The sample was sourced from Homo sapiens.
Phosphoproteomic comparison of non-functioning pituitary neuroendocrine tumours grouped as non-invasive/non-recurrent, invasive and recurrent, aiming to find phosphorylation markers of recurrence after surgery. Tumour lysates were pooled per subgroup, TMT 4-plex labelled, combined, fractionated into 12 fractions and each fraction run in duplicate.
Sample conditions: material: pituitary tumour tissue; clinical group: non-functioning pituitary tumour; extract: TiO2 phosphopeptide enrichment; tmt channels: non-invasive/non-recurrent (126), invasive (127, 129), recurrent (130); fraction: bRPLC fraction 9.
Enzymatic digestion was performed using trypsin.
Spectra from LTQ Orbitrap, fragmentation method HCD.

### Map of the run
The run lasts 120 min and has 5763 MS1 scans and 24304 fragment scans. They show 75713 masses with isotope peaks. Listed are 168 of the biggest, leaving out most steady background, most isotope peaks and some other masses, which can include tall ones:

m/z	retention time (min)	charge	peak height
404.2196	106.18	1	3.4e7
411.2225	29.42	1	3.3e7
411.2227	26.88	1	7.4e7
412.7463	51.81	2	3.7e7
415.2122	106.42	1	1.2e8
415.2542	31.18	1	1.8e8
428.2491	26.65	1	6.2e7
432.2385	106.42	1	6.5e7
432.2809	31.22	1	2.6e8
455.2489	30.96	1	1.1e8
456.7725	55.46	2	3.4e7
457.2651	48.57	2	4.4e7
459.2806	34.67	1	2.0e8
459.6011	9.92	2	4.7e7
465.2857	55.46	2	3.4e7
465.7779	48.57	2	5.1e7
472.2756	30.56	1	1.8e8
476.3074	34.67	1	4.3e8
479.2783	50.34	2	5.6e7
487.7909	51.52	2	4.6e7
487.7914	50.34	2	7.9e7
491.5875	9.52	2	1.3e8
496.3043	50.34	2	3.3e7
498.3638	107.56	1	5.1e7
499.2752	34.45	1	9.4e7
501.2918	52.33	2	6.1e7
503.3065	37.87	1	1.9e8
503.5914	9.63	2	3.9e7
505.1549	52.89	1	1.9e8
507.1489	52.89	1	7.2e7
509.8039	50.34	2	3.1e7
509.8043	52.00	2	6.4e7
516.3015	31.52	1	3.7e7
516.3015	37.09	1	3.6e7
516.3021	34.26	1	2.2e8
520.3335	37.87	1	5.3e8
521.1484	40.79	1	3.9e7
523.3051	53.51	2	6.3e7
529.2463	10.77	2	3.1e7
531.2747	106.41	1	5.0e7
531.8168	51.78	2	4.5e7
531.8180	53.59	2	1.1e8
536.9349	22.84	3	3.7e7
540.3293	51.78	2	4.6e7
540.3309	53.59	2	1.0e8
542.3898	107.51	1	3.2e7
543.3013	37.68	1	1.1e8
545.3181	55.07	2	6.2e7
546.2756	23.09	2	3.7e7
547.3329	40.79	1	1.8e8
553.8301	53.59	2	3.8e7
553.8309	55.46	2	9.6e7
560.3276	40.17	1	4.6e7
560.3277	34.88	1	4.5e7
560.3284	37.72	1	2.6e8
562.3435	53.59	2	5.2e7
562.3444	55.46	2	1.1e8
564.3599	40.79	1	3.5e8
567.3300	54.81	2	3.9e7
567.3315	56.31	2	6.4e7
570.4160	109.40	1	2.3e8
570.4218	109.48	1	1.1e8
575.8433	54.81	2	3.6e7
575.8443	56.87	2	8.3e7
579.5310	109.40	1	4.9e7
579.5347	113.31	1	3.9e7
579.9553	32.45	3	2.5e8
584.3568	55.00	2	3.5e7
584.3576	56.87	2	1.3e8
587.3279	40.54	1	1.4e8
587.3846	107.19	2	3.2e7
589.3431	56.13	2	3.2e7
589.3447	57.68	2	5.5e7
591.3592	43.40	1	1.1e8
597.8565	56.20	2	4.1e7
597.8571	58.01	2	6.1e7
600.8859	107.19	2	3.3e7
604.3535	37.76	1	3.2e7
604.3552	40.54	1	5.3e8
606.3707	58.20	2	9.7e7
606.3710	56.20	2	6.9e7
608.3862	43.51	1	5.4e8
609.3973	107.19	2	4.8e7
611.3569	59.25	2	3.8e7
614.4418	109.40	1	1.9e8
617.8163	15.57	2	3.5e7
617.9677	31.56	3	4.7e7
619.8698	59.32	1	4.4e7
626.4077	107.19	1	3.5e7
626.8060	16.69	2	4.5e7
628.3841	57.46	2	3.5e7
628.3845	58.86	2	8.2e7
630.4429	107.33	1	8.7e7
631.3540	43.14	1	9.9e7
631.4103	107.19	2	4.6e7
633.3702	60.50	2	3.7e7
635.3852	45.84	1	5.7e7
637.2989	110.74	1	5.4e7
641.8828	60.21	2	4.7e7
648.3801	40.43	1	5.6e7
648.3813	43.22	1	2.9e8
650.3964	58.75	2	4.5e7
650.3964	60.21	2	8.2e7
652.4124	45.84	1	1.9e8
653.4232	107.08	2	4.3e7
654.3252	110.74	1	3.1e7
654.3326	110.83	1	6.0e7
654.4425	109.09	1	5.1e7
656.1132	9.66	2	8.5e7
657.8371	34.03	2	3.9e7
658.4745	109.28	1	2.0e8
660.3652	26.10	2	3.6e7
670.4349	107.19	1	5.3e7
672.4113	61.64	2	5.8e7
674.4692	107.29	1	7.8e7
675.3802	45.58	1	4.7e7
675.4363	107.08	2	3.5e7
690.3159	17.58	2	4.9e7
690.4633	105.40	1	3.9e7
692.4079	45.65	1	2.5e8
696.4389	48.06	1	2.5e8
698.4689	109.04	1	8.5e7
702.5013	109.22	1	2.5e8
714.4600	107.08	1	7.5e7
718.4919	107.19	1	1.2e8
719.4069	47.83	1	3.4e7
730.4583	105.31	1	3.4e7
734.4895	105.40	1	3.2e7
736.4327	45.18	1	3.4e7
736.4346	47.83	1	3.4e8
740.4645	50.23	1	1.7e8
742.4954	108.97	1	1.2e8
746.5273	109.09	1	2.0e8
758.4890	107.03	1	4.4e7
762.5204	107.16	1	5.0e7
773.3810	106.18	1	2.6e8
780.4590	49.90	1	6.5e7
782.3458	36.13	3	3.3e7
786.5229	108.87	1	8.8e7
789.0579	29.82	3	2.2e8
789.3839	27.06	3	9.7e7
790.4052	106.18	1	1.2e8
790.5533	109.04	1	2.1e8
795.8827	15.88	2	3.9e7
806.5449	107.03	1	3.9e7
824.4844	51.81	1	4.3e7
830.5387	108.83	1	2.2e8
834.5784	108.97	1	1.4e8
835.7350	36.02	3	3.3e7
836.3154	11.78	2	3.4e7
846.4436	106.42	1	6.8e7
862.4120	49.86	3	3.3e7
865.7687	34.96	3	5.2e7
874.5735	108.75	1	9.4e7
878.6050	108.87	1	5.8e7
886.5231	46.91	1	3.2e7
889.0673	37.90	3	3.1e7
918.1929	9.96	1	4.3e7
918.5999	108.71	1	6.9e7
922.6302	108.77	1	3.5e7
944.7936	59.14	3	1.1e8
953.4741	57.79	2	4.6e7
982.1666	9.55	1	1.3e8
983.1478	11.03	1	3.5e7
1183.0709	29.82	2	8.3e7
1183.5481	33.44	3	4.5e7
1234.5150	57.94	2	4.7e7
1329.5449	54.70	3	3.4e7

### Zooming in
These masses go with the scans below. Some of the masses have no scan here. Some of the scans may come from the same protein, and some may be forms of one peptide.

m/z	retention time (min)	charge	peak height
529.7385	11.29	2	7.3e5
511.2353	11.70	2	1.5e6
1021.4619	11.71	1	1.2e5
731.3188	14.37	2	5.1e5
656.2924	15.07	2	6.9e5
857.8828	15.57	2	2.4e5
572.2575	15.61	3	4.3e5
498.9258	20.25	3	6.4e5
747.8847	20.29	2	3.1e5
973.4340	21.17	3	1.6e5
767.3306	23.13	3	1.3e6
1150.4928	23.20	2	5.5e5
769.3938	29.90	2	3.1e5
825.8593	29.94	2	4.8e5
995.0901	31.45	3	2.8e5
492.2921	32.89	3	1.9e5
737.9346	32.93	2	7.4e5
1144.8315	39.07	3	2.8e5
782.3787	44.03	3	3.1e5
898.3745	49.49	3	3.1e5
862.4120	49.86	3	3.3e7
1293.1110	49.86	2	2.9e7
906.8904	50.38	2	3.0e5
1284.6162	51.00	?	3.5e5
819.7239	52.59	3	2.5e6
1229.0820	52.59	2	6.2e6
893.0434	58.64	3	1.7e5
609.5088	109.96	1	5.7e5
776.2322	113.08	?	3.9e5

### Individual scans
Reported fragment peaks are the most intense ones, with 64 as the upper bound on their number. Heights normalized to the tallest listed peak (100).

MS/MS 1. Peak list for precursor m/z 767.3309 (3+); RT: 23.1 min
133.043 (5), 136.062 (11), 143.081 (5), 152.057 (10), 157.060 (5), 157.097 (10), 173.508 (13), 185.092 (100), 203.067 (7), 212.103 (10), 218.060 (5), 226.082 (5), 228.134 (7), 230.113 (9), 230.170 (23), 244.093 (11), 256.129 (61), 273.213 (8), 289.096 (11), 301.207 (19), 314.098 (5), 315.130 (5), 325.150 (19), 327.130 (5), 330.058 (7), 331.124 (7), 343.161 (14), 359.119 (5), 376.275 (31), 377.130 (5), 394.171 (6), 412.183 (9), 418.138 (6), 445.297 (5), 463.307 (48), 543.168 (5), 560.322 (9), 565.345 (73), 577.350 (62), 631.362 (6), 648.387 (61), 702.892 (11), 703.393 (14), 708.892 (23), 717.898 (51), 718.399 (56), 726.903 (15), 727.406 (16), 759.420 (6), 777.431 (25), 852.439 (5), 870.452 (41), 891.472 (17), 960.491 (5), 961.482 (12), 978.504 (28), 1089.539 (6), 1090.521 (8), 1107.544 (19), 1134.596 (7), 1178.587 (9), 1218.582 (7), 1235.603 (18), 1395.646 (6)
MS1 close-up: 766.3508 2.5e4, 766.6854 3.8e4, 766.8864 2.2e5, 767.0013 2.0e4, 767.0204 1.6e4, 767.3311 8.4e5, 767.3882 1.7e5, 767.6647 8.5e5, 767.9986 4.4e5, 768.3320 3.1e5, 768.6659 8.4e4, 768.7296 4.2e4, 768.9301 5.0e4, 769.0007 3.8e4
What each peak is: 376.275 is y1 +K[+229.1629], 463.307 is y2 +S, 577.350 is y3 +N, 648.387 is y4 +A, 777.431 is y5 +E, 891.472 is y6 +N, 978.504 is y7 +S, 1107.544 is y8 +E, 1178.587 is y9 +A, 1235.603 is y10 +G, 1395.646 is y11 +C[+57.0215], 185.092 is b2 +[+42.0106]-AA, 256.129 is b3 +A, 343.161 is b4 +S, 445.297 is y2-H2O, 560.322 is y3-NH3, 631.362 is y4-NH3, 759.420 is y5-H2O, 960.491 is y7-H2O, 961.482 is y7-NH3, 1089.539 is y8-H2O, 1090.521 is y8-NH3, 1218.582 is y10-NH3, 325.150 is b4-H2O, 412.183 is b5-H2O, 157.097 is a2, 228.134 is a3, 143.081 is AA internal, 203.067 is SD internal, 212.103 is AAS-H2O internal, 218.060 is C[+57.0215]G internal, 226.082 is NE-H2O internal, 230.113 is AAS internal, 244.093 is NE internal, 289.096 is AC[+57.0215]G internal, 315.130 is NEA internal, 331.124 is ESN internal, 377.130 is SSSD internal, 418.138 is C[+57.0215]GAE internal, 133.043 is immonium C(cam), 230.170 is tag ion
Call: [+42.0106]-AAASSSDSDAC[+57.0215]GAESNEANSK[+229.1629] 99%

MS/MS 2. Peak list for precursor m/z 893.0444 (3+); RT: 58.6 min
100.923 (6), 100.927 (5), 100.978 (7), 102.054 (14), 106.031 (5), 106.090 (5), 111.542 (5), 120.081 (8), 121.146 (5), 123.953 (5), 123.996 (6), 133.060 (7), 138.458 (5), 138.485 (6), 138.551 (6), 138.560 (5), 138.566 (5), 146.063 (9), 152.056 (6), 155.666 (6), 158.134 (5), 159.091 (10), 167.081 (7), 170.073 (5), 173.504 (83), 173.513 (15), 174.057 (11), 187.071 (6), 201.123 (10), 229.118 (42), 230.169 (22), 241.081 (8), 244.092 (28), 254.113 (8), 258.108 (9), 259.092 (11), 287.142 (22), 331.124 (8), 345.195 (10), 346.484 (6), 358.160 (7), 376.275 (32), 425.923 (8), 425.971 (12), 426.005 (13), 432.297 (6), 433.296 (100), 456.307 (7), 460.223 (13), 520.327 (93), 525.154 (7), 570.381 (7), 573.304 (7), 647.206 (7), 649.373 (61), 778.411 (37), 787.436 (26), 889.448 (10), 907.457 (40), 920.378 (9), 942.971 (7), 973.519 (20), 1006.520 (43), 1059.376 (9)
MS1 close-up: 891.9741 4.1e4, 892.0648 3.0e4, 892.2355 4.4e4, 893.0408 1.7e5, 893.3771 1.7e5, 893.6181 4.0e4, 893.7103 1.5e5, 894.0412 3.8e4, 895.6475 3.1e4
What each peak is: 376.275 is y1 +K[+229.1629], 433.296 is y2 +G, 520.327 is y3 +S, 649.373 is y4 +E, 778.411 is y5 +E, 907.457 is y6 +E, 1006.520 is y7 +V, 174.057 is b1 +[+42.0106]-M, 287.142 is b2 +L, 889.448 is y6-H2O, 146.063 is a1, 201.123 is LD-CO internal, 229.118 is LD internal, 241.081 is EE-H2O internal, 259.092 is EE internal, 358.160 is DEI internal, 102.054 is immonium E, 230.169 is tag ion
Call: [+42.0106]-MLDPS[+79.9663]SSEEESDEIVEEESGK[+229.1629] 30%; alternatively [+42.0106]-MLDPSSS[+79.9663]EEESDEIVEEESGK[+229.1629] 20%; alternatively [+42.0106]-MLDPSSSEEES[+79.9663]DEIVEEESGK[+229.1629] 20%; alternatively [+42.0106]-MLDPSS[+79.9663]SEEESDEIVEEESGK[+229.1629] 15%

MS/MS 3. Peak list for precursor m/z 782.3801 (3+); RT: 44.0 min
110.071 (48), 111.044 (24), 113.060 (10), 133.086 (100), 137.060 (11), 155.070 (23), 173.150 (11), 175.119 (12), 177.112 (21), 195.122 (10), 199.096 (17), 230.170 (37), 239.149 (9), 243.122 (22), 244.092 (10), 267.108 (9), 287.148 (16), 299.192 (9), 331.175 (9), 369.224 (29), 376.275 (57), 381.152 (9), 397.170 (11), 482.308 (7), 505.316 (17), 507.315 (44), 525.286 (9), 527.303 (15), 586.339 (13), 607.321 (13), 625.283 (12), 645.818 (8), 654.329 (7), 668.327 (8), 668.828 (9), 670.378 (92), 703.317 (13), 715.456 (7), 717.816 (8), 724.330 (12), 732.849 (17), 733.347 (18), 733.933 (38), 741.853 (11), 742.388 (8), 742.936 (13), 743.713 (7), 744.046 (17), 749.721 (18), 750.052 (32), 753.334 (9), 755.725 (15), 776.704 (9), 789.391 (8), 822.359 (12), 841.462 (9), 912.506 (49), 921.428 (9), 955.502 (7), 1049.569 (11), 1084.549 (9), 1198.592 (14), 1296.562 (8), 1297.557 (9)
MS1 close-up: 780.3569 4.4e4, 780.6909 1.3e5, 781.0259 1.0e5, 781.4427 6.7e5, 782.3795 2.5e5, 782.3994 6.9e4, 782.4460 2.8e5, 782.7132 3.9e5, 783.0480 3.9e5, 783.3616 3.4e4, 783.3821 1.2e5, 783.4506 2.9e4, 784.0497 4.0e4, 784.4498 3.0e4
What each peak is: 376.275 is y1 +K[+229.1629], 507.315 is y2 +M, 670.378 is y3 +Y, 912.506 is y5 +EI, 1049.569 is y6 +H, 525.286 is y6 2+, 397.170 is b1 +[+229.1629]-S[+79.9663], 625.283 is b3 +LD, 753.334 is b5 +GA, 1296.562 is b10, 527.303 is b3-H3PO4, 742.388 is b6-H3PO4, 822.359 is b6-H2O, 841.462 is b7-H3PO4, 921.428 is b7-H2O, 955.502 is b8-H3PO4, 1084.549 is b9-H3PO4, 1198.592 is b10-H3PO4, 668.327 is b11-H3PO4 2+, 732.849 is b12-H3PO4 2+, 789.391 is b13-H3PO4 2+, 749.721 is precursor-H3PO4 3+, 776.704 is precursor-NH3 3+, 244.092 is NE internal, 267.108 is HE internal, 381.152 is ENH internal, 110.071 is immonium H, 230.170 is tag ion, 668.828 is b11-H3PO4 2+ iso1, 733.347 is b12-H3PO4 2+ iso1, 750.052 is precursor-H3PO4 3+ iso1, 1297.557 is b10 iso1
Call: [+229.1629]-S[+79.9663]LDGASVNENHEIYMK[+229.1629] 99%

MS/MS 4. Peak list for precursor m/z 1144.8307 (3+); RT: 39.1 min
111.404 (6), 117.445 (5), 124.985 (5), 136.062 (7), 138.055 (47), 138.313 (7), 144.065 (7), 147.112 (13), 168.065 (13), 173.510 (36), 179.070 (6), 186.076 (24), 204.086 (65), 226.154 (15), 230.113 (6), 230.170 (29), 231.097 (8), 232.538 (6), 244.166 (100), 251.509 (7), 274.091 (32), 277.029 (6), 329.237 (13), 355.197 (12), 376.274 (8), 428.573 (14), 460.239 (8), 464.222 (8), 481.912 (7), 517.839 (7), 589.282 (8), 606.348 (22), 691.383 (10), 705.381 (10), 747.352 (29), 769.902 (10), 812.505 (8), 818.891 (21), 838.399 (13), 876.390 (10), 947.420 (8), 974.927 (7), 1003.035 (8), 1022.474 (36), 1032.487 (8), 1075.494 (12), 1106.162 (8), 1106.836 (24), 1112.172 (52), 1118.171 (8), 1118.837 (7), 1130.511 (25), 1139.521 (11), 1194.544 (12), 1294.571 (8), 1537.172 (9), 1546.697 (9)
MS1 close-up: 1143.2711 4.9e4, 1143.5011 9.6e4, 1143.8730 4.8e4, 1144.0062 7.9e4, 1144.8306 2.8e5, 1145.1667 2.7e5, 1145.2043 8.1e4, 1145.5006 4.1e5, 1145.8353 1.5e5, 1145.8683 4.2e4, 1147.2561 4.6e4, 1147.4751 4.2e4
What each peak is: no assignments
Call: unidentified

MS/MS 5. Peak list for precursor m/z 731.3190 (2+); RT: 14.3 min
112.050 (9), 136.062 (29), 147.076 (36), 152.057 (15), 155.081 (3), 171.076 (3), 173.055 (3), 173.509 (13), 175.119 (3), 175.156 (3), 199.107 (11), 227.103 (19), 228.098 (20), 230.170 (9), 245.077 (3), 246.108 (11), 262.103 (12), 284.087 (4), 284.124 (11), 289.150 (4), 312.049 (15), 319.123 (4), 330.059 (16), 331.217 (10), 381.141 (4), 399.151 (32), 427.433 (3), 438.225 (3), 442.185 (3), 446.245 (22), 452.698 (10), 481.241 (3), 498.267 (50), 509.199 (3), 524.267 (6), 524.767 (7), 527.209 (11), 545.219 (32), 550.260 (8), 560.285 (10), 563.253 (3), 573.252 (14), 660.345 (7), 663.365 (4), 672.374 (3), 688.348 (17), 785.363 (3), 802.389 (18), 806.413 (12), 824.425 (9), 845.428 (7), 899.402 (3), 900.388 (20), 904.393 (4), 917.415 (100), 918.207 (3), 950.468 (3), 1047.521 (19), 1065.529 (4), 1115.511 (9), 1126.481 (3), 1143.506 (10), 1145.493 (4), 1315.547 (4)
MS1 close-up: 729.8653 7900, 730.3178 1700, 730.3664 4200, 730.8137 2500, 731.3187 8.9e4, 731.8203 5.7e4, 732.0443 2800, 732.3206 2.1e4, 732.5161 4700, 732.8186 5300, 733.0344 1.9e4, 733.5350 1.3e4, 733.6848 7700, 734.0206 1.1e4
What each peak is: 147.076 is y1 +Q, 262.103 is y2 +D, 319.123 is y3 +G, 545.219 is y5 +PE, 331.217 is b1 +[+229.1629]-T, 446.245 is b2 +D, 560.285 is b3 +N, 688.348 is b4 +Q, 802.389 is b5 +N, 917.415 is b6 +D, 1143.506 is b8 +PE, 1315.547 is b10 +GD, 245.077 is y2-NH3, 527.209 is y5-H2O, 785.363 is b5-NH3, 899.402 is b6-H2O, 900.388 is b6-NH3, 1126.481 is b8-NH3, 660.345 is a4, 1115.511 is a8, 173.055 is GD internal, 199.107 is PE-CO internal, 227.103 is PE internal, 284.124 is PEG internal, 399.151 is DPEG internal, 230.170 is tag ion
Call: [+229.1629]-TDNQNDPEGDQ 99%

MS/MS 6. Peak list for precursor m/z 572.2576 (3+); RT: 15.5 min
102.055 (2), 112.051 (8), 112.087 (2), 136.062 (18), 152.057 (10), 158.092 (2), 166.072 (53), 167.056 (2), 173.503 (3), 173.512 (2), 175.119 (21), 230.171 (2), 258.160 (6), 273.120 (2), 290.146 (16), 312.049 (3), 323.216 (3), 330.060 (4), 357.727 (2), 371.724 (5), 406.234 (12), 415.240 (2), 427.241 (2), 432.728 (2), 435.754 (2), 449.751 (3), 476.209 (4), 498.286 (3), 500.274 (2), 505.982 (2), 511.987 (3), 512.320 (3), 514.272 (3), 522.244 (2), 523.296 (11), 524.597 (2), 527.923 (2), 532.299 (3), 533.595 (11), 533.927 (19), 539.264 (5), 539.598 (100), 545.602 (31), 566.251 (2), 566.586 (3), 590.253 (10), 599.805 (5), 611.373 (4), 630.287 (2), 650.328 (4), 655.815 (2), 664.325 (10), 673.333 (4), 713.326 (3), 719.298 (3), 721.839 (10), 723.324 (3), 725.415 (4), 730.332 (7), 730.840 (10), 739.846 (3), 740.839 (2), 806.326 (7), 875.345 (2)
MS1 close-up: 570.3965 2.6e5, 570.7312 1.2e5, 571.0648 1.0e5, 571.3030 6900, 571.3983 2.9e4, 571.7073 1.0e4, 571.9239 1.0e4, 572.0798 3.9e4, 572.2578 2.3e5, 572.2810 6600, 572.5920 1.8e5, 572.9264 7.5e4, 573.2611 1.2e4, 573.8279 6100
What each peak is: 175.119 is y1 +R, 290.146 is y2 +D, 476.209 is y4 +GE, 590.253 is y5 +N, 719.298 is y6 +E, 806.326 is y7 +S, 258.160 is b2 2+ +[+229.1629]-ER, 371.724 is b4 2+ +LN, 158.092 is y1-NH3, 273.120 is y2-NH3, 875.345 is y8-H3PO4, 498.286 is b2-NH3, 611.373 is b3-NH3, 725.415 is b4-NH3, 406.234 is b5-H3PO4 2+, 449.751 is b6-H3PO4 2+, 514.272 is b7-H3PO4 2+, 599.805 is b9-H3PO4 2+, 664.325 is b10-H3PO4 2+, 721.839 is b11-H3PO4 2+, 539.598 is precursor-H3PO4 3+, 566.251 is precursor-H2O 3+, 566.586 is precursor-NH3 3+, 102.055 is immonium E, 112.087 is immonium R-NH3, 230.171 is tag ion
Call: [+229.1629]-ERLNS[+79.9663]SENGEDR 95%

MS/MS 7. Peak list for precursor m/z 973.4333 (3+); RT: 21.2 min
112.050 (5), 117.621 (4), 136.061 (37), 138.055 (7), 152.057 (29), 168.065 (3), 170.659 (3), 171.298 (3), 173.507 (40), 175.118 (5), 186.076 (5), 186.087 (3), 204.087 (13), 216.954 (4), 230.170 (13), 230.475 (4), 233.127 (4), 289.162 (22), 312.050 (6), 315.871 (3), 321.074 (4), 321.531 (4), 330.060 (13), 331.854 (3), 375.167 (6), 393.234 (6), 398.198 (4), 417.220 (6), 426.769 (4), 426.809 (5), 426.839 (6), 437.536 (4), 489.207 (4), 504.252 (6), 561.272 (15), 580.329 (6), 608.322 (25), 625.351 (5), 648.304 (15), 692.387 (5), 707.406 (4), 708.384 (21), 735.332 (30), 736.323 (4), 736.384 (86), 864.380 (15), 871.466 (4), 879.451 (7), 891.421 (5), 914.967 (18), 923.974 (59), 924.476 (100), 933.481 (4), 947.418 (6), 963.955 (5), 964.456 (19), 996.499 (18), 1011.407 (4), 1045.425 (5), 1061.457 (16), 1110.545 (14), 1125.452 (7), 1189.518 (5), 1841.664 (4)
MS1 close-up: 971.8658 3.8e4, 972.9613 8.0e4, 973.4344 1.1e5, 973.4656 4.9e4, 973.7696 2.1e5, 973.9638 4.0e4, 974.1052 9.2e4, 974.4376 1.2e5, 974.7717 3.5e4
What each peak is: 175.118 is y1 +R, 289.162 is y3 +GG, 417.220 is y4 +Q, 504.252 is y5 +S, 561.272 is y6 +G, 648.304 is y7 +S, 735.332 is y8 +S, 864.380 is y9 +E, 1011.407 is y10 +M[+15.9949], 1125.452 is y11 +N, 393.234 is b1 +[+229.1629]-Y, 608.322 is b3 +SQ, 736.384 is b4 +Q, 996.499 is b6 +PY, 1110.545 is b7 +N, 947.418 is y10-CH4SO, 1061.457 is y11-CH4SO, 1189.518 is y12-CH4SO, 580.329 is a3, 708.384 is a4, 375.167 is PYN internal, 489.207 is PYNN internal, 230.170 is tag ion
Call: [+229.1629]-YSQQPYNNQGQQQNM[+15.9949]ESSGSQGGR 99%

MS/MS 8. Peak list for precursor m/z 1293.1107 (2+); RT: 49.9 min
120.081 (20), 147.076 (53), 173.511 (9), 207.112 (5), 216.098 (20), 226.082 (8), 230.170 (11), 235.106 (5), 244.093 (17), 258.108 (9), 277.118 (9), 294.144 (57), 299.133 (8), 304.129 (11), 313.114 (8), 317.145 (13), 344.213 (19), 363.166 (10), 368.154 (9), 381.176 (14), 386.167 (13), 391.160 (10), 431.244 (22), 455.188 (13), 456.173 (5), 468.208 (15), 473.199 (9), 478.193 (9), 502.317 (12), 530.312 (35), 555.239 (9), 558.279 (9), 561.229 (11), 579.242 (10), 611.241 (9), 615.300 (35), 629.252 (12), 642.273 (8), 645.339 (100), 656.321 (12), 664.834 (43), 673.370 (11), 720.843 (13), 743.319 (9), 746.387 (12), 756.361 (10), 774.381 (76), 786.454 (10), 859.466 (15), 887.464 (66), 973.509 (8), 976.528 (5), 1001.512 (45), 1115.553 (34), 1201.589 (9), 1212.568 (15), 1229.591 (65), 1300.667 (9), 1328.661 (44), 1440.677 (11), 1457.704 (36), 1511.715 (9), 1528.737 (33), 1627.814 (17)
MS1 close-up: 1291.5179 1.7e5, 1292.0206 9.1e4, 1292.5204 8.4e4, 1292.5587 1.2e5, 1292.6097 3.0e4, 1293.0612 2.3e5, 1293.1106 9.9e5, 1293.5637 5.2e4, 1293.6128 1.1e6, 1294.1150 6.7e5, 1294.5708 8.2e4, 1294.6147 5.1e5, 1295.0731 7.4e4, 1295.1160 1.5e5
What each peak is: 147.076 is y1 +Q, 294.144 is y2 +F, 381.176 is y3 +S, 468.208 is y4 +S, 555.239 is y5 +S, 642.273 is y6 +S, 743.319 is y7 +T, 344.213 is b1 +[+229.1629]-N, 431.244 is b2 +S, 530.312 is b3 +V, 645.339 is b4 +D, 774.381 is b5 +E, 887.464 is b6 +L, 1001.512 is b7 +N, 1115.553 is b8 +N, 1229.591 is b9 +N, 1328.661 is b10 +V, 1457.704 is b11 +E, 1528.737 is b12 +A, 1627.814 is b13 +V, 277.118 is y2-NH3, 363.166 is y3-H2O, 1212.568 is b9-NH3, 1440.677 is b11-NH3, 1511.715 is b12-NH3, 502.317 is a3, 746.387 is a5, 859.466 is a6, 973.509 is a7, 1300.667 is a10, 207.112 is SF-CO internal, 216.098 is SQ internal, 235.106 is SF internal, 299.133 is SQT-H2O internal, 317.145 is SQT internal, 120.081 is immonium F, 230.170 is tag ion
Call: [+229.1629]-NSVDELNNNVEAVSQTSSSSFQ 99%

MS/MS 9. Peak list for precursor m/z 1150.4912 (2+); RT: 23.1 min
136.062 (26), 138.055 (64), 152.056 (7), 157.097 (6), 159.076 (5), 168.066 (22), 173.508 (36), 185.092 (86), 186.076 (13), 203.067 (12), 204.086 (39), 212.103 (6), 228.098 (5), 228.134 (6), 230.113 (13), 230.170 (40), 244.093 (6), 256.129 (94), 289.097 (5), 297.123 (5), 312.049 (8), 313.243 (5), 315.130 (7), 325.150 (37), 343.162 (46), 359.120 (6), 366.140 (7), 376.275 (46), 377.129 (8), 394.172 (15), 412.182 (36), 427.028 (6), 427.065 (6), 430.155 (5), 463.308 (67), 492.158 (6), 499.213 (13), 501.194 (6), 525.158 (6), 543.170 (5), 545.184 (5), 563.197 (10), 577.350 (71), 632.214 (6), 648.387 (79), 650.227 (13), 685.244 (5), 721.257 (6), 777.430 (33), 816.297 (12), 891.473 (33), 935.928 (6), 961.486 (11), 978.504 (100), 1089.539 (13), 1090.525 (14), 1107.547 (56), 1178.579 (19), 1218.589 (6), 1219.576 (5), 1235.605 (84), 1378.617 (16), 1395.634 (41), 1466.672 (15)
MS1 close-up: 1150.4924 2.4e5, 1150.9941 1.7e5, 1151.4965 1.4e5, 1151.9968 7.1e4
The same neutral mass as scan 1, at another charge and at about the same time. Recurring here: scan 1's y4, y5, y6, y7, y8, y9, y10 and y11.
What each peak is: 376.275 is y1 +K[+229.1629], 463.308 is y2 +S, 577.350 is y3 +N, 648.387 is y4 +A, 777.430 is y5 +E, 891.473 is y6 +N, 978.504 is y7 +S, 1107.547 is y8 +E, 1178.579 is y9 +A, 1235.605 is y10 +G, 1395.634 is y11 +C[+57.0215], 1466.672 is y12 +A, 185.092 is b2 +[+42.0106]-AA, 256.129 is b3 +A, 343.162 is b4 +S, 961.486 is y7-NH3, 1089.539 is y8-H2O, 1090.525 is y8-NH3, 1218.589 is y10-NH3, 1378.617 is y11-NH3, 325.150 is b4-H2O, 412.182 is b5-H2O, 499.213 is b6-H2O, 816.297 is b9-H2O, 157.097 is a2, 228.134 is a3, 159.076 is AS internal, 203.067 is SD internal, 212.103 is AAS-H2O internal, 230.113 is AAS internal, 244.093 is NE internal, 289.097 is AC[+57.0215]G internal, 315.130 is NEA internal, 377.129 is SSSD internal, 230.170 is tag ion
Call: [+42.0106]-AAASSSDSDAC[+57.0215]GAESNEANSK[+229.1629] 99%

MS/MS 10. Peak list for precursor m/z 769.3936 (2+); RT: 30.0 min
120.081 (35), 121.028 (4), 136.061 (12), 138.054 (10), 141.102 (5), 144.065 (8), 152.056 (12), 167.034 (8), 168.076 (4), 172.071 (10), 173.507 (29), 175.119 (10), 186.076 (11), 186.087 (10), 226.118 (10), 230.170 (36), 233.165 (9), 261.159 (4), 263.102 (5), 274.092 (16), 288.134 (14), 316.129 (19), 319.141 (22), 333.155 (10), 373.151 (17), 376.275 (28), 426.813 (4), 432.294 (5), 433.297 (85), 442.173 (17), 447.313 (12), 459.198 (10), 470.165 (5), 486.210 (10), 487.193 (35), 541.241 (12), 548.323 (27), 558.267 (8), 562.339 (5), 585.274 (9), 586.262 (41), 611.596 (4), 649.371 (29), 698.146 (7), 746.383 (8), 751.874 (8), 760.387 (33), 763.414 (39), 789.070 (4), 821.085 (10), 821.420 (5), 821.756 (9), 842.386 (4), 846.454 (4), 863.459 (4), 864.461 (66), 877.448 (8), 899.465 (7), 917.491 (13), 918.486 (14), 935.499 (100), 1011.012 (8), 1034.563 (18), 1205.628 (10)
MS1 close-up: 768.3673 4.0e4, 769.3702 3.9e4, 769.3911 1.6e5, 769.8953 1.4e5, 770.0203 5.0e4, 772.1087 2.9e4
What each peak is: 376.275 is y1 +K[+229.1629], 433.297 is y2 +G, 548.323 is y3 +D, 649.371 is y4 +T, 763.414 is y5 +N, 864.461 is y6 +T, 935.499 is y7 +A, 1034.563 is y8 +V, 1205.628 is y10 +GN, 186.087 is b2 +QG, 333.155 is b3 +F, 746.383 is y5-NH3, 846.454 is y6-H2O, 917.491 is y7-H2O, 168.076 is b2-H2O, 316.129 is b3-NH3, 373.151 is b4-NH3, 486.210 is b5-H2O, 487.193 is b5-NH3, 585.274 is b6-H2O, 586.262 is b6-NH3, 760.387 is precursor-H2O 2+, 172.071 is GN internal, 319.141 is FGN internal, 120.081 is immonium F, 230.170 is tag ion
Call: QGFGNVATNTDGK[+229.1629] 99%

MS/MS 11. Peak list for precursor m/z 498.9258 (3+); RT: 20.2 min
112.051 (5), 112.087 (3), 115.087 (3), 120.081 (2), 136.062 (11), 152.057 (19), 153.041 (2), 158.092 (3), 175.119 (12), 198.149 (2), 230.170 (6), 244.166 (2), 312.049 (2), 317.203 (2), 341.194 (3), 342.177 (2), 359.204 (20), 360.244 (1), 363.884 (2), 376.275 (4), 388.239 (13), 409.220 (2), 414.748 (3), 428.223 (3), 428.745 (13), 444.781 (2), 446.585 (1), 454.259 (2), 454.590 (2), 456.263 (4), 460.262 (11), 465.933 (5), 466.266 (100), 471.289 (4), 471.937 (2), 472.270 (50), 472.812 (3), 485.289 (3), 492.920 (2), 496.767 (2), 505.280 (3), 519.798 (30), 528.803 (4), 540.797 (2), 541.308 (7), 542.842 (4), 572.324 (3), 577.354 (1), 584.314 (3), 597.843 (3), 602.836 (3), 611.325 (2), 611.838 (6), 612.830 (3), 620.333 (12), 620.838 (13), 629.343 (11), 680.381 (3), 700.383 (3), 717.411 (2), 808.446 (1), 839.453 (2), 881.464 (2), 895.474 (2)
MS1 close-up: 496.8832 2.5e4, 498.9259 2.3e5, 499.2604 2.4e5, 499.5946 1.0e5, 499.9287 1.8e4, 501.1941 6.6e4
What each peak is: 175.119 is y1 +R, 359.204 is y3 +PS, 317.203 is b1 +[+229.1629]-S, 388.239 is b2 +A, 485.289 is b3 +P, 572.324 is b4 +S, 629.343 is b5 +G, 700.383 is b6 +A, 428.745 is b7 2+ +R, 158.092 is y1-NH3, 341.194 is y3-H2O, 342.177 is y3-NH3, 428.223 is y4-H3PO4, 541.308 is y5-H3PO4, 505.280 is y10-H3PO4 2+, 540.797 is y11-H3PO4 2+, 839.453 is b7-NH3, 519.798 is b9-H3PO4 2+, 611.838 is b11-H3PO4 2+, 360.244 is a2, 466.266 is precursor-H3PO4 3+, 492.920 is precursor-H2O 3+, 112.087 is immonium R-NH3, 230.170 is tag ion
Call: [+229.1629]-SAPSGARLS[+79.9663]PSR 99%

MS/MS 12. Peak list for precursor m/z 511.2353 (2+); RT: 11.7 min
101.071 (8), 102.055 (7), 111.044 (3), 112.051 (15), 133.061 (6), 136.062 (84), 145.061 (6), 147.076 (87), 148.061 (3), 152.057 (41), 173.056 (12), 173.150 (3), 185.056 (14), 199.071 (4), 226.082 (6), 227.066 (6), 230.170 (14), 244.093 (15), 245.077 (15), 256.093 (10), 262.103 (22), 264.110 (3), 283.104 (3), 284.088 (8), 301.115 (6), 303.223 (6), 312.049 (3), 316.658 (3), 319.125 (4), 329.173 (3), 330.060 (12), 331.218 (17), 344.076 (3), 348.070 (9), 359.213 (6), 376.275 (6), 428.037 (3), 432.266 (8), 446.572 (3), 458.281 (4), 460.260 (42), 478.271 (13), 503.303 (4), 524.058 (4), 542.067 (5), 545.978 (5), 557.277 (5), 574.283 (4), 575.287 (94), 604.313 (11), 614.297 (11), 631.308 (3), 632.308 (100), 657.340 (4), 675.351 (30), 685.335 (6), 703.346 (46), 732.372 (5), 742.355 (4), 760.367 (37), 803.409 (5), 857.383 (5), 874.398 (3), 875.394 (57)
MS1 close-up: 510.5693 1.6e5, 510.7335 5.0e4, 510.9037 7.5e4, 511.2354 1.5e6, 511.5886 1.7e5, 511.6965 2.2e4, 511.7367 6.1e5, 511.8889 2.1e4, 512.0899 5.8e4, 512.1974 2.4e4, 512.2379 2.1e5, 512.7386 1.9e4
What each peak is: 147.076 is y1 +Q, 262.103 is y2 +D, 319.125 is y3 +G, 331.218 is b1 +[+229.1629]-T, 460.260 is b2 +E, 575.287 is b3 +N[+0.9840], 632.308 is b4 +G, 703.346 is b5 +A, 760.367 is b6 +G, 875.394 is b7 +D, 244.093 is y2-H2O, 245.077 is y2-NH3, 301.115 is y3-H2O, 557.277 is b3-H2O, 614.297 is b4-H2O, 685.335 is b5-H2O, 742.355 is b6-H2O, 857.383 is b7-H2O, 303.223 is a1, 432.266 is a2, 604.313 is a4, 675.351 is a5, 732.372 is a6, 145.061 is N[+0.9840]G-CO internal, 173.056 is N[+0.9840]G internal, 101.071 is immonium Q, 102.055 is immonium E, 230.170 is tag ion
Call: [+229.1629]-TEN[+0.9840]GAGDQ 99%

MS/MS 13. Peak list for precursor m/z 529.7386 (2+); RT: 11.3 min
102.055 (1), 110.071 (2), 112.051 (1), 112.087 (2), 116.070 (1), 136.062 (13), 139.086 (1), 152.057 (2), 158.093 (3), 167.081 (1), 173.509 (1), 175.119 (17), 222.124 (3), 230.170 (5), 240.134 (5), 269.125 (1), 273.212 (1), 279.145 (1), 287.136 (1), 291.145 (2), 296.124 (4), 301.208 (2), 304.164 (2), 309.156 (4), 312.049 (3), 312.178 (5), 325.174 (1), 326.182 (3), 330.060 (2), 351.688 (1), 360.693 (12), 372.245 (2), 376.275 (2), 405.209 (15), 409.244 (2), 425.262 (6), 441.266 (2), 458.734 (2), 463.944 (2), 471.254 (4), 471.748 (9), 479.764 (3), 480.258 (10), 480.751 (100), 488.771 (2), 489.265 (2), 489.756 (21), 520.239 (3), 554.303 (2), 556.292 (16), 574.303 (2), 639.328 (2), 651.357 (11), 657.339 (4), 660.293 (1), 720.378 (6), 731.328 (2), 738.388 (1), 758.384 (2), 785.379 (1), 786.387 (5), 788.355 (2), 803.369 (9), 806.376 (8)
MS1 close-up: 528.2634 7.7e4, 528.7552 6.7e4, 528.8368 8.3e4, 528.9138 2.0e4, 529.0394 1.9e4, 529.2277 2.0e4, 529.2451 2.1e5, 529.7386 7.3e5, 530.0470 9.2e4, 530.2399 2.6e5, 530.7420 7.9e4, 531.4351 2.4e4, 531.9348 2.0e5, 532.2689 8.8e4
What each peak is: 175.119 is y1 +R, 304.164 is y2 +E, 405.209 is y3 +T, 520.239 is y4 +D, 301.208 is b1 +[+229.1629]-A, 372.245 is b2 +A, 158.093 is y1-NH3, 287.136 is y2-NH3, 660.293 is y6-H3PO4, 441.266 is b3-H3PO4, 556.292 is b4-H3PO4, 657.339 is b5-H3PO4, 786.387 is b6-H3PO4, 273.212 is a1, 480.751 is precursor-H3PO4 2+, 102.055 is immonium E, 112.087 is immonium R-NH3, 230.170 is tag ion
Call: [+229.1629]-AAS[+79.9663]DTER 99%

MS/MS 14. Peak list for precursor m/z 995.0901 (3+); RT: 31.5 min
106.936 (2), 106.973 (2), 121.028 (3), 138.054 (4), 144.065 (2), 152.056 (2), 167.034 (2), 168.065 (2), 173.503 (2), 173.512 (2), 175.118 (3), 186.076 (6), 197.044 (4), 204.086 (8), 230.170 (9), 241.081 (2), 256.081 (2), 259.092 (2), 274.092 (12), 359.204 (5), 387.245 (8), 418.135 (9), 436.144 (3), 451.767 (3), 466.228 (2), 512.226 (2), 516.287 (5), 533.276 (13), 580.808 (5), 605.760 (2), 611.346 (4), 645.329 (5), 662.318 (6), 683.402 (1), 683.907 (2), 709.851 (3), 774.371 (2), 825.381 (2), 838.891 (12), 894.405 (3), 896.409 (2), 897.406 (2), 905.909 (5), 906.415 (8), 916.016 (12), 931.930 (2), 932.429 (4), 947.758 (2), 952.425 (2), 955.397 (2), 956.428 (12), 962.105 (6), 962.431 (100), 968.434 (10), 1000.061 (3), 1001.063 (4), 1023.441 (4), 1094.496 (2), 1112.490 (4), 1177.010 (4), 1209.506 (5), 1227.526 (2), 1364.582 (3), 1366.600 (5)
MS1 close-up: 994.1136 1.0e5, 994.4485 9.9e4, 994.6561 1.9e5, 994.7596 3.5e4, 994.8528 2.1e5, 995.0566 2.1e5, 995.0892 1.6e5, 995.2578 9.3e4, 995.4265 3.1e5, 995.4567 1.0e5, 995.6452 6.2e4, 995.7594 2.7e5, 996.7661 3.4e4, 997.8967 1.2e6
What each peak is: 175.118 is y1 +R, 359.204 is y3 +PS, 387.245 is y5 2+ +GK[+229.1629], 451.767 is y6 2+ +E, 516.287 is y7 2+ +E, 580.808 is y8 2+ +E, 645.329 is y9 2+ +E, 709.851 is y10 2+ +E, 774.371 is y11 2+ +E, 838.891 is y12 2+ +E, 896.409 is y13 2+ +D, 931.930 is y14 2+ +A, 533.276 is b3 +[+229.1629]-STD, 662.318 is b4 +E, 825.381 is b5 +Y, 1112.490 is y17-H3PO4 2+, 1177.010 is y18-H3PO4 2+, 894.405 is b6-H3PO4, 1023.441 is b7-H3PO4, 1209.506 is b9-H3PO4, 962.431 is precursor-H3PO4 3+, 241.081 is EE-H2O internal, 259.092 is EE internal, 230.170 is tag ion, 932.429 is y14 2+ iso1
Call: [+229.1629]-STDEYS[+79.9663]EADEEEEEEEGK[+229.1629]PSR 99%

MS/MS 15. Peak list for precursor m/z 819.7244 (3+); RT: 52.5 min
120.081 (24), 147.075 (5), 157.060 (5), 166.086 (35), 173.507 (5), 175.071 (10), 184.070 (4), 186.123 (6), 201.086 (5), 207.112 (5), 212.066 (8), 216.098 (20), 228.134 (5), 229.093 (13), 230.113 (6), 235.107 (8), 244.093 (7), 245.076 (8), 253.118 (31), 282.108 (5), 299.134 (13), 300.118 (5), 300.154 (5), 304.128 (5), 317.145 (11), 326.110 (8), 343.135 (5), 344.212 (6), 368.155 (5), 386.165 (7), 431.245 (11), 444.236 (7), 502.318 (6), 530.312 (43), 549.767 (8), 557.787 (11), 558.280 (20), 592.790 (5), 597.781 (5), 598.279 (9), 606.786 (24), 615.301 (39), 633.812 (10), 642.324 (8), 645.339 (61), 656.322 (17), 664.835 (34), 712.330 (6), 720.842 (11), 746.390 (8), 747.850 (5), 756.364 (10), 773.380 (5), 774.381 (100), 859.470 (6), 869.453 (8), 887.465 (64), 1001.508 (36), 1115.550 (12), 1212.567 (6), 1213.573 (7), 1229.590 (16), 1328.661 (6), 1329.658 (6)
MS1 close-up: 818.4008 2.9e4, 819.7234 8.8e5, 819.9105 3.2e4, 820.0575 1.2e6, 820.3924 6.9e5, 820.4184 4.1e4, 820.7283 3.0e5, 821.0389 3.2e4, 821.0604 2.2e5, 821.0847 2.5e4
Relative to scan 8, this peptide measures about 128.06 Da lighter. Recurring here: that scan's b3, b4, b5, b6, b7, b8, b9 and b10. Shifted by that mass: that scan's y2 to 166.086 (y1 here), y3 to 253.118 (y2 here).
What each peak is: 166.086 is y1 +F, 253.118 is y2 +S, 344.212 is b1 +[+229.1629]-N, 431.245 is b2 +S, 530.312 is b3 +V, 645.339 is b4 +D, 774.381 is b5 +E, 887.465 is b6 +L, 1001.508 is b7 +N, 1115.550 is b8 +N, 1229.590 is b9 +N, 1328.661 is b10 +V, 235.107 is y2-H2O, 756.364 is b5-H2O, 869.453 is b6-H2O, 1212.567 is b9-NH3, 502.318 is a3, 746.390 is a5, 859.470 is a6, 147.075 is SS-CO internal, 157.060 is SS-H2O internal, 175.071 is SS internal, 201.086 is EA internal, 216.098 is SQ internal, 228.134 is LN internal, 229.093 is NN internal, 230.113 is QT internal, 245.076 is DE internal, 299.134 is SQT-H2O internal, 300.154 is VEA internal, 317.145 is SQT internal, 343.135 is NNN internal, 120.081 is immonium F, 1213.573 is b9-NH3 iso1, 1329.658 is b10 iso1
Call: [+229.1629]-NSVDELNNNVEAVSQTSSSSF 99%

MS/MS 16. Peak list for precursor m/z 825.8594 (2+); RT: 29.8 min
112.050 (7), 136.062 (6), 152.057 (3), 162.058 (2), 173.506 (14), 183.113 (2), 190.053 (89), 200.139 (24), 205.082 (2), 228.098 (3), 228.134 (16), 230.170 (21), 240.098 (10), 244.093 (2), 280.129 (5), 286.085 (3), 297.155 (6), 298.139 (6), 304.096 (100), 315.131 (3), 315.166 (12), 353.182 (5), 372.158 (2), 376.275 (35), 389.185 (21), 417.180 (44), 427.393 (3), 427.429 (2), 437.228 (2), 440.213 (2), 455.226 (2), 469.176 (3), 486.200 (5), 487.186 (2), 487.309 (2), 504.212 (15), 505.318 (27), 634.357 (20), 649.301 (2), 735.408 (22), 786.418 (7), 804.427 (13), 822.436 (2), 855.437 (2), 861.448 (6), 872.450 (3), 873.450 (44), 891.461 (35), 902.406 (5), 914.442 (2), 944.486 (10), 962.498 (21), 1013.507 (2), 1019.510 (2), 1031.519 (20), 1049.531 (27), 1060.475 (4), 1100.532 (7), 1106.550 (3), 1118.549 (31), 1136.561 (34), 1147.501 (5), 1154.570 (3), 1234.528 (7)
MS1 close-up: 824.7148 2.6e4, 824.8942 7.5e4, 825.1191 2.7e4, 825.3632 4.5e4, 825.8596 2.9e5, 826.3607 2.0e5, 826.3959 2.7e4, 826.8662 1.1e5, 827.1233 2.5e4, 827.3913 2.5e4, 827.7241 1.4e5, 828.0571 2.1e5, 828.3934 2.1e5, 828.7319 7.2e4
What each peak is: 376.275 is y1 +K[+229.1629], 505.318 is y2 +E, 634.357 is y3 +E, 735.408 is y4 +T, 902.406 is y5 +S[+79.9663], 1060.475 is y7 +AS, 1147.501 is y8 +S, 1234.528 is y9 +S, 190.053 is b1 +[+42.0106]-M[+15.9949], 304.096 is b2 +N, 417.180 is b3 +L, 504.212 is b4 +S, 487.309 is y2-H2O, 804.427 is y5-H3PO4, 891.461 is y6-H3PO4, 962.498 is y7-H3PO4, 1049.531 is y8-H3PO4, 1136.561 is y9-H3PO4, 240.098 is b2-CH4SO, 286.085 is b2-H2O, 353.182 is b3-CH4SO, 440.213 is b4-CH4SO, 486.200 is b4-H2O, 487.186 is b4-NH3, 162.058 is a1, 389.185 is a3, 200.139 is NL-CO internal, 228.134 is NL internal, 297.155 is NLS-H2O internal, 315.166 is NLS internal, 230.170 is tag ion
Call: [+42.0106]-M[+15.9949]NLSSASS[+79.9663]TEEK[+229.1629] 90%; alternatively [+42.0106]-M[+15.9949]NLSSAS[+79.9663]STEEK[+229.1629] 5%

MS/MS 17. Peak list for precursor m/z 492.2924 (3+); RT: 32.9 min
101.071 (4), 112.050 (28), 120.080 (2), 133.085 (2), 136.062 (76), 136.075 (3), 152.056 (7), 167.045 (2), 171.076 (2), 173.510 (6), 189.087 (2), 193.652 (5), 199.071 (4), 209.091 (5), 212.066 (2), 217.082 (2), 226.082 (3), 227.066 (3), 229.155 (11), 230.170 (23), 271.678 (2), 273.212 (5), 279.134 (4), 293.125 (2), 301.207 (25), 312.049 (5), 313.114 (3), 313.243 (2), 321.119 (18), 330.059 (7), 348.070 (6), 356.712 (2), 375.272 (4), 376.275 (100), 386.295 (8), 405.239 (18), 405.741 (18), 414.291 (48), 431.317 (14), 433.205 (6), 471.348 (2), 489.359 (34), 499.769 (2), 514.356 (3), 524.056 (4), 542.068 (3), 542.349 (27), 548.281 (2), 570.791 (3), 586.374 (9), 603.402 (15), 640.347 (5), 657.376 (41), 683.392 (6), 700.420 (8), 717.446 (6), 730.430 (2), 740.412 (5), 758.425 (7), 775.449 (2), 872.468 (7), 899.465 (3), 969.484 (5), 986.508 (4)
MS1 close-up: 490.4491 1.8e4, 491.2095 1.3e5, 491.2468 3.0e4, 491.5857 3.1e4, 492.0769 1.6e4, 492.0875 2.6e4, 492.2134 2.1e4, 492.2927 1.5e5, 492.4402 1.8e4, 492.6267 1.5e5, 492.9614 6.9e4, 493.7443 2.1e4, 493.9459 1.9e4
What each peak is: 376.275 is y1 +K[+229.1629], 489.359 is y2 +L, 603.402 is y3 +N, 717.446 is y4 +N, 301.207 is b1 +[+229.1629]-A, 414.291 is b2 +I, 542.349 is b3 +Q, 657.376 is b4 +D, 758.425 is b5 +T, 872.468 is b6 +N, 986.508 is b7 +N, 471.348 is y2-H2O, 586.374 is y3-NH3, 700.420 is y4-NH3, 640.347 is b4-NH3, 740.412 is b5-H2O, 969.484 is b7-NH3, 273.212 is a1, 386.295 is a2, 514.356 is a3, 730.430 is a5, 189.087 is DT-CO internal, 199.071 is DT-H2O internal, 217.082 is DT internal, 101.071 is immonium Q, 230.170 is tag ion
Call: [+229.1629]-AIQDTNNLK[+229.1629] 99%

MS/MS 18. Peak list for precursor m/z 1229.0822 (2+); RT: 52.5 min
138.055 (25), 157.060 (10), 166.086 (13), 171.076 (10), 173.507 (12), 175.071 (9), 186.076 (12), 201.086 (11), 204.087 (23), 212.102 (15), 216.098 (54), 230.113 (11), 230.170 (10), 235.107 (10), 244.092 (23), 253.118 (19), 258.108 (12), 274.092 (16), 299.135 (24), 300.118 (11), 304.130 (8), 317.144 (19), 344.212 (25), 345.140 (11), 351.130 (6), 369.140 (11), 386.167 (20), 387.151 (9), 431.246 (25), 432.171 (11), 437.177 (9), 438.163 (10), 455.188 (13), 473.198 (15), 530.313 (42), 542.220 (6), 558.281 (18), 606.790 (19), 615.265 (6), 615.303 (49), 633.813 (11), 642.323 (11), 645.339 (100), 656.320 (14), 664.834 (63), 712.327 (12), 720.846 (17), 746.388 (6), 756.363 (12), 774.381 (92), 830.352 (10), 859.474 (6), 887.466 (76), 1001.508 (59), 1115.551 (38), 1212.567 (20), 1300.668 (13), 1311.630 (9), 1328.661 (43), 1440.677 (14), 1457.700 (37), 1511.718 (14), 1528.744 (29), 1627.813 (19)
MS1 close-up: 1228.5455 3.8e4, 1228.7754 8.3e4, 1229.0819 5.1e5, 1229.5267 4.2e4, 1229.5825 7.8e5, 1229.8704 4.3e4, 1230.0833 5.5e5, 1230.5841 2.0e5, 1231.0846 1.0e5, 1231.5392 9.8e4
Same neutral mass as scan 15, in a different charge state and at about the same time. The peaks in common include scan 15's b4, b5, b6, b7, b8, b10, y1 and y2.
What each peak is: 166.086 is y1 +F, 253.118 is y2 +S, 615.265 is y6, 830.352 is y8 +SQ, 344.212 is b1 +[+229.1629]-N, 431.246 is b2 +S, 530.313 is b3 +V, 645.339 is b4 +D, 774.381 is b5 +E, 887.466 is b6 +L, 1001.508 is b7 +N, 1115.551 is b8 +N, 1328.661 is b10 +NV, 1457.700 is b11 +E, 1528.744 is b12 +A, 1627.813 is b13 +V, 235.107 is y2-H2O, 1212.567 is b9-NH3, 1311.630 is b10-NH3, 1440.677 is b11-NH3, 1511.718 is b12-NH3, 746.388 is a5, 859.474 is a6, 1300.668 is a10, 157.060 is SS-H2O internal, 175.071 is SS internal, 201.086 is EA internal, 212.102 is QT-H2O internal, 216.098 is SQ internal, 230.113 is QT internal, 299.135 is SQT-H2O internal, 317.144 is SQT internal, 230.170 is tag ion
Call: [+229.1629]-NSVDELNNNVEAVSQTSSSSF 99%

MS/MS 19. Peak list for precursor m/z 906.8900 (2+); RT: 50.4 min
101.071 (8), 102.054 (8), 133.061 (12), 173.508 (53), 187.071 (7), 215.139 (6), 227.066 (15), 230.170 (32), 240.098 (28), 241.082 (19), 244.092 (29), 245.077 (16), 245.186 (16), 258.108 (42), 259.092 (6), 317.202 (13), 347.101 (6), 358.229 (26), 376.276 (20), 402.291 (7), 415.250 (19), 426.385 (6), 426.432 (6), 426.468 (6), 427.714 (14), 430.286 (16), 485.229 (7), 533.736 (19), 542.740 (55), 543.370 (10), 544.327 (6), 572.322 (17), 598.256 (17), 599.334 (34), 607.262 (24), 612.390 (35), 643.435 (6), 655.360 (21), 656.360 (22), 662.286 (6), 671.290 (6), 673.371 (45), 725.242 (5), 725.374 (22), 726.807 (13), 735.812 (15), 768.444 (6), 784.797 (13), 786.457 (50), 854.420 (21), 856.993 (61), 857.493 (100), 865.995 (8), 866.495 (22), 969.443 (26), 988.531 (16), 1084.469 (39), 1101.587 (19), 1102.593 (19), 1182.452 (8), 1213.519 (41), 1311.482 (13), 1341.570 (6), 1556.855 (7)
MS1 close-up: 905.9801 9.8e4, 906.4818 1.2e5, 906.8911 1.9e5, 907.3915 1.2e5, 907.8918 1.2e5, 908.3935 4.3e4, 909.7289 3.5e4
What each peak is: 245.186 is y2 +LL, 358.229 is b1 +[+229.1629]-Q, 415.250 is b2 +G, 599.334 is b4 +PS, 656.360 is b5 +G, 1182.452 is b9, 1311.482 is b10 +E, 725.374 is b6-H3PO4, 854.420 is b7-H3PO4, 969.443 is b8-H3PO4, 1084.469 is b9-H3PO4, 1213.519 is b10-H3PO4, 1341.570 is b11-H3PO4, 101.071 is immonium Q, 102.054 is immonium E, 230.170 is tag ion
Call: [+229.1629]-QGPSGS[+79.9663]EDDEQELL 99%

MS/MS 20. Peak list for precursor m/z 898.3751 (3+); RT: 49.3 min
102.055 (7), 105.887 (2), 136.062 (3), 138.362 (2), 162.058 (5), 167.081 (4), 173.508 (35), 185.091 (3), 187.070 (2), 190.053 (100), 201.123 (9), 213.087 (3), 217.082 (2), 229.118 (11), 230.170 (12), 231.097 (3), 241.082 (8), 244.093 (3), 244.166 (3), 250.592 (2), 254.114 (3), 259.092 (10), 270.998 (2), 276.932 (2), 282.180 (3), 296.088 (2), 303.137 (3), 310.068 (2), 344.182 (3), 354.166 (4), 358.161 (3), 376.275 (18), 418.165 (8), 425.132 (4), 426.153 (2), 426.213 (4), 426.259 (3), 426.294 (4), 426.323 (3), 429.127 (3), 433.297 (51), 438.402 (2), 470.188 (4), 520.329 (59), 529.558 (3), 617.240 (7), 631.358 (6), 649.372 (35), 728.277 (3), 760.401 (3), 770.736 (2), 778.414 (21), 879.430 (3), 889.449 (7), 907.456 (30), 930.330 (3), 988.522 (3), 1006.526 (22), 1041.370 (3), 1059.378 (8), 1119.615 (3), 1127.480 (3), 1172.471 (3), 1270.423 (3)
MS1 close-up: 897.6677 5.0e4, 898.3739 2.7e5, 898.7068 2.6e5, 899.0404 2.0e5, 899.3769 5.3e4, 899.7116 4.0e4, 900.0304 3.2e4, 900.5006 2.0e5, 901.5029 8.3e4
What each peak is: 376.275 is y1 +K[+229.1629], 433.297 is y2 +G, 520.329 is y3 +S, 649.372 is y4 +E, 778.414 is y5 +E, 907.456 is y6 +E, 1006.526 is y7 +V, 1119.615 is y8 +I, 190.053 is b1 +[+42.0106]-M[+15.9949], 303.137 is b2 +L, 418.165 is b3 +D, 631.358 is y4-H2O, 760.401 is y5-H2O, 889.449 is y6-H2O, 988.522 is y7-H2O, 354.166 is b3-CH4SO, 162.058 is a1, 185.091 is DP-CO internal, 201.123 is LD-CO internal, 213.087 is DP internal, 217.082 is SE internal, 229.118 is LD internal, 231.097 is EE-CO internal, 241.082 is EE-H2O internal, 259.092 is EE internal, 358.161 is DEI internal, 102.055 is immonium E, 230.170 is tag ion
Call: [+42.0106]-M[+15.9949]LDPS[+79.9663]SSEEESDEIVEEESGK[+229.1629] 30%; alternatively [+42.0106]-M[+15.9949]LDPSSSEEES[+79.9663]DEIVEEESGK[+229.1629] 30%; alternatively [+42.0106]-M[+15.9949]LDPSSS[+79.9663]EEESDEIVEEESGK[+229.1629] 20%; alternatively [+42.0106]-M[+15.9949]LDPSS[+79.9663]SEEESDEIVEEESGK[+229.1629] 20%

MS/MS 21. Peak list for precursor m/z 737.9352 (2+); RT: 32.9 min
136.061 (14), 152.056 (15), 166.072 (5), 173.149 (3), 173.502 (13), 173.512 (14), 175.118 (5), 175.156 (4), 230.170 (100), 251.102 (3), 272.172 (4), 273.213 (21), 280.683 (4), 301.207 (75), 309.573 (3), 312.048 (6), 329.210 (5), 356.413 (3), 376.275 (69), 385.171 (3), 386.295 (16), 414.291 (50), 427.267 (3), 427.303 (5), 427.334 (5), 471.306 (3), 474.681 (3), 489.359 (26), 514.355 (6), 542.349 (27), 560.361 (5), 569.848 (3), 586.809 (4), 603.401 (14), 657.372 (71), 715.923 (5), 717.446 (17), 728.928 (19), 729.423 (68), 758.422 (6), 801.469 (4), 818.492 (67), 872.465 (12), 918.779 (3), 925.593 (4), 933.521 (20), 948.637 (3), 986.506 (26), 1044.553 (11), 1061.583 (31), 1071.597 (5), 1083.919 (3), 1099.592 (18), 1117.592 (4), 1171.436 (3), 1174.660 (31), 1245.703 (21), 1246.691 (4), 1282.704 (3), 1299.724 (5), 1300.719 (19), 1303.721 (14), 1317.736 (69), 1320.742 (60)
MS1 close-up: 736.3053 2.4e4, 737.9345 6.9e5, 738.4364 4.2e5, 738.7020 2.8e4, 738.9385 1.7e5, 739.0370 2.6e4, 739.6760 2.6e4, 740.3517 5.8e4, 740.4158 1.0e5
Same neutral mass as scan 17, in a different charge state and at about the same time. Recurring here: that scan's b4, b5, b6, b7, y1, y2, y3 and y4.
What each peak is: 376.275 is y1 +K[+229.1629], 489.359 is y2 +L, 603.401 is y3 +N, 717.446 is y4 +N, 818.492 is y5 +T, 933.521 is y6 +D, 1061.583 is y7 +Q, 1174.660 is y8 +I, 301.207 is b1 +[+229.1629]-A, 414.291 is b2 +I, 542.349 is b3 +Q, 657.372 is b4 +D, 758.422 is b5 +T, 872.465 is b6 +N, 986.506 is b7 +N, 1099.592 is b8 +L, 801.469 is y5-NH3, 1044.553 is y7-NH3, 273.213 is a1, 386.295 is a2, 514.355 is a3, 1071.597 is a8, 728.928 is precursor-H2O 2+, 729.423 is precursor-NH3 2+, 230.170 is tag ion
Call: [+229.1629]-AIQDTNNLK[+229.1629] 99%

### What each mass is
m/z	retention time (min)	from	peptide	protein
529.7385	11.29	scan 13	[+229.1629]-AAS[+79.9663]DTER	RSRC2
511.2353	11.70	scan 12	[+229.1629]-TEN[+0.9840]GAGDQ	SSB
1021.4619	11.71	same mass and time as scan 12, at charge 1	[+229.1629]-TEN[+0.9840]GAGDQ	SSB
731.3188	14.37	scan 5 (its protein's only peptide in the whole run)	[+229.1629]-TDNQNDPEGDQ	GPRASP1 (rests on one peptide)
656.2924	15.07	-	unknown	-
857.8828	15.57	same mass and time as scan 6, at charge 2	[+229.1629]-ERLNS[+79.9663]SENGEDR	RSRC2
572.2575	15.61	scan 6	[+229.1629]-ERLNS[+79.9663]SENGEDR	RSRC2
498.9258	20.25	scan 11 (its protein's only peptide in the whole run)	[+229.1629]-SAPSGARLS[+79.9663]PSR	CADPS (rests on one peptide)
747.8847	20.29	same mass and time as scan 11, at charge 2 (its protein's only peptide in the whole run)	[+229.1629]-SAPSGARLS[+79.9663]PSR	CADPS (rests on one peptide)
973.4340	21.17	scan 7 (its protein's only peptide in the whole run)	[+229.1629]-YSQQPYNNQGQQQNM[+15.9949]ESSGSQGGR	TAF15 (rests on one peptide)
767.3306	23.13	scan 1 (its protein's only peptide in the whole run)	[+42.0106]-AAASSSDSDAC[+57.0215]GAESNEANSK[+229.1629]	BBS1 (rests on one peptide)
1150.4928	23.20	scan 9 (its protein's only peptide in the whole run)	[+42.0106]-AAASSSDSDAC[+57.0215]GAESNEANSK[+229.1629]	BBS1 (rests on one peptide)
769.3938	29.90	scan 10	QGFGNVATNTDGK[+229.1629]	FGB
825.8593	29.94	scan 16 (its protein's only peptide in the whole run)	[+42.0106]-M[+15.9949]NLSSASS[+79.9663]TEEK[+229.1629] (site uncertain)	NPM2 (rests on one peptide)
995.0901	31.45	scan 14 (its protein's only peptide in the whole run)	[+229.1629]-STDEYS[+79.9663]EADEEEEEEEGK[+229.1629]PSR	RSF1 (rests on one peptide)
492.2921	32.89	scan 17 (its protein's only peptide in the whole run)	[+229.1629]-AIQDTNNLK[+229.1629]	C17orf75 (rests on one peptide)
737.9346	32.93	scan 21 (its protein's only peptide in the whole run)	[+229.1629]-AIQDTNNLK[+229.1629]	C17orf75 (rests on one peptide)
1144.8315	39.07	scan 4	unknown	-
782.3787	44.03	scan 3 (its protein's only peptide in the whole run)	[+229.1629]-S[+79.9663]LDGASVNENHEIYMK[+229.1629]	EPB41L3 (or a close relative) (rests on one peptide)
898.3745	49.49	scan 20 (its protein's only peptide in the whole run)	[+42.0106]-M[+15.9949]LDPS[+79.9663]SSEEESDEIVEEESGK[+229.1629] (site uncertain)	CADPS (rests on one peptide)
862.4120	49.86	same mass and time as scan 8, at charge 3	[+229.1629]-NSVDELNNNVEAVSQTSSSSFQ	FGB
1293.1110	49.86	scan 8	[+229.1629]-NSVDELNNNVEAVSQTSSSSFQ	FGB
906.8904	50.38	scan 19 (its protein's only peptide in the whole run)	[+229.1629]-QGPSGS[+79.9663]EDDEQELL	SLC9A8 (rests on one peptide)
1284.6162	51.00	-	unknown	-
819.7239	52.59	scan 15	[+229.1629]-NSVDELNNNVEAVSQTSSSSF	FGB
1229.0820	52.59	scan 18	[+229.1629]-NSVDELNNNVEAVSQTSSSSF	FGB
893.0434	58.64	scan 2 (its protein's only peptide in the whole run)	[+42.0106]-MLDPS[+79.9663]SSEEESDEIVEEESGK[+229.1629] (site uncertain)	CADPS (rests on one peptide)
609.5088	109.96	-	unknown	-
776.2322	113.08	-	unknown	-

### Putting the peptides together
- Scans 2, 11 and 20: 2 peptides of Calcium-dependent secretion activator 1 (CADPS, Q9ULU8). These scans cover residues 1-21 and 26-37 of its 1353 residues.
- Scans 6 and 13: 2 peptides of Arginine/serine-rich coiled-coil protein 2 (RSRC2, Q7L4I2). These scans cover residues 2-8 and 100-111 of its 434 residues.
- Scans 8, 10, 15 and 18: 3 peptides of Fibrinogen beta chain (FGB, P02675). These scans cover residues 125-146 and 301-313 of its 491 residues.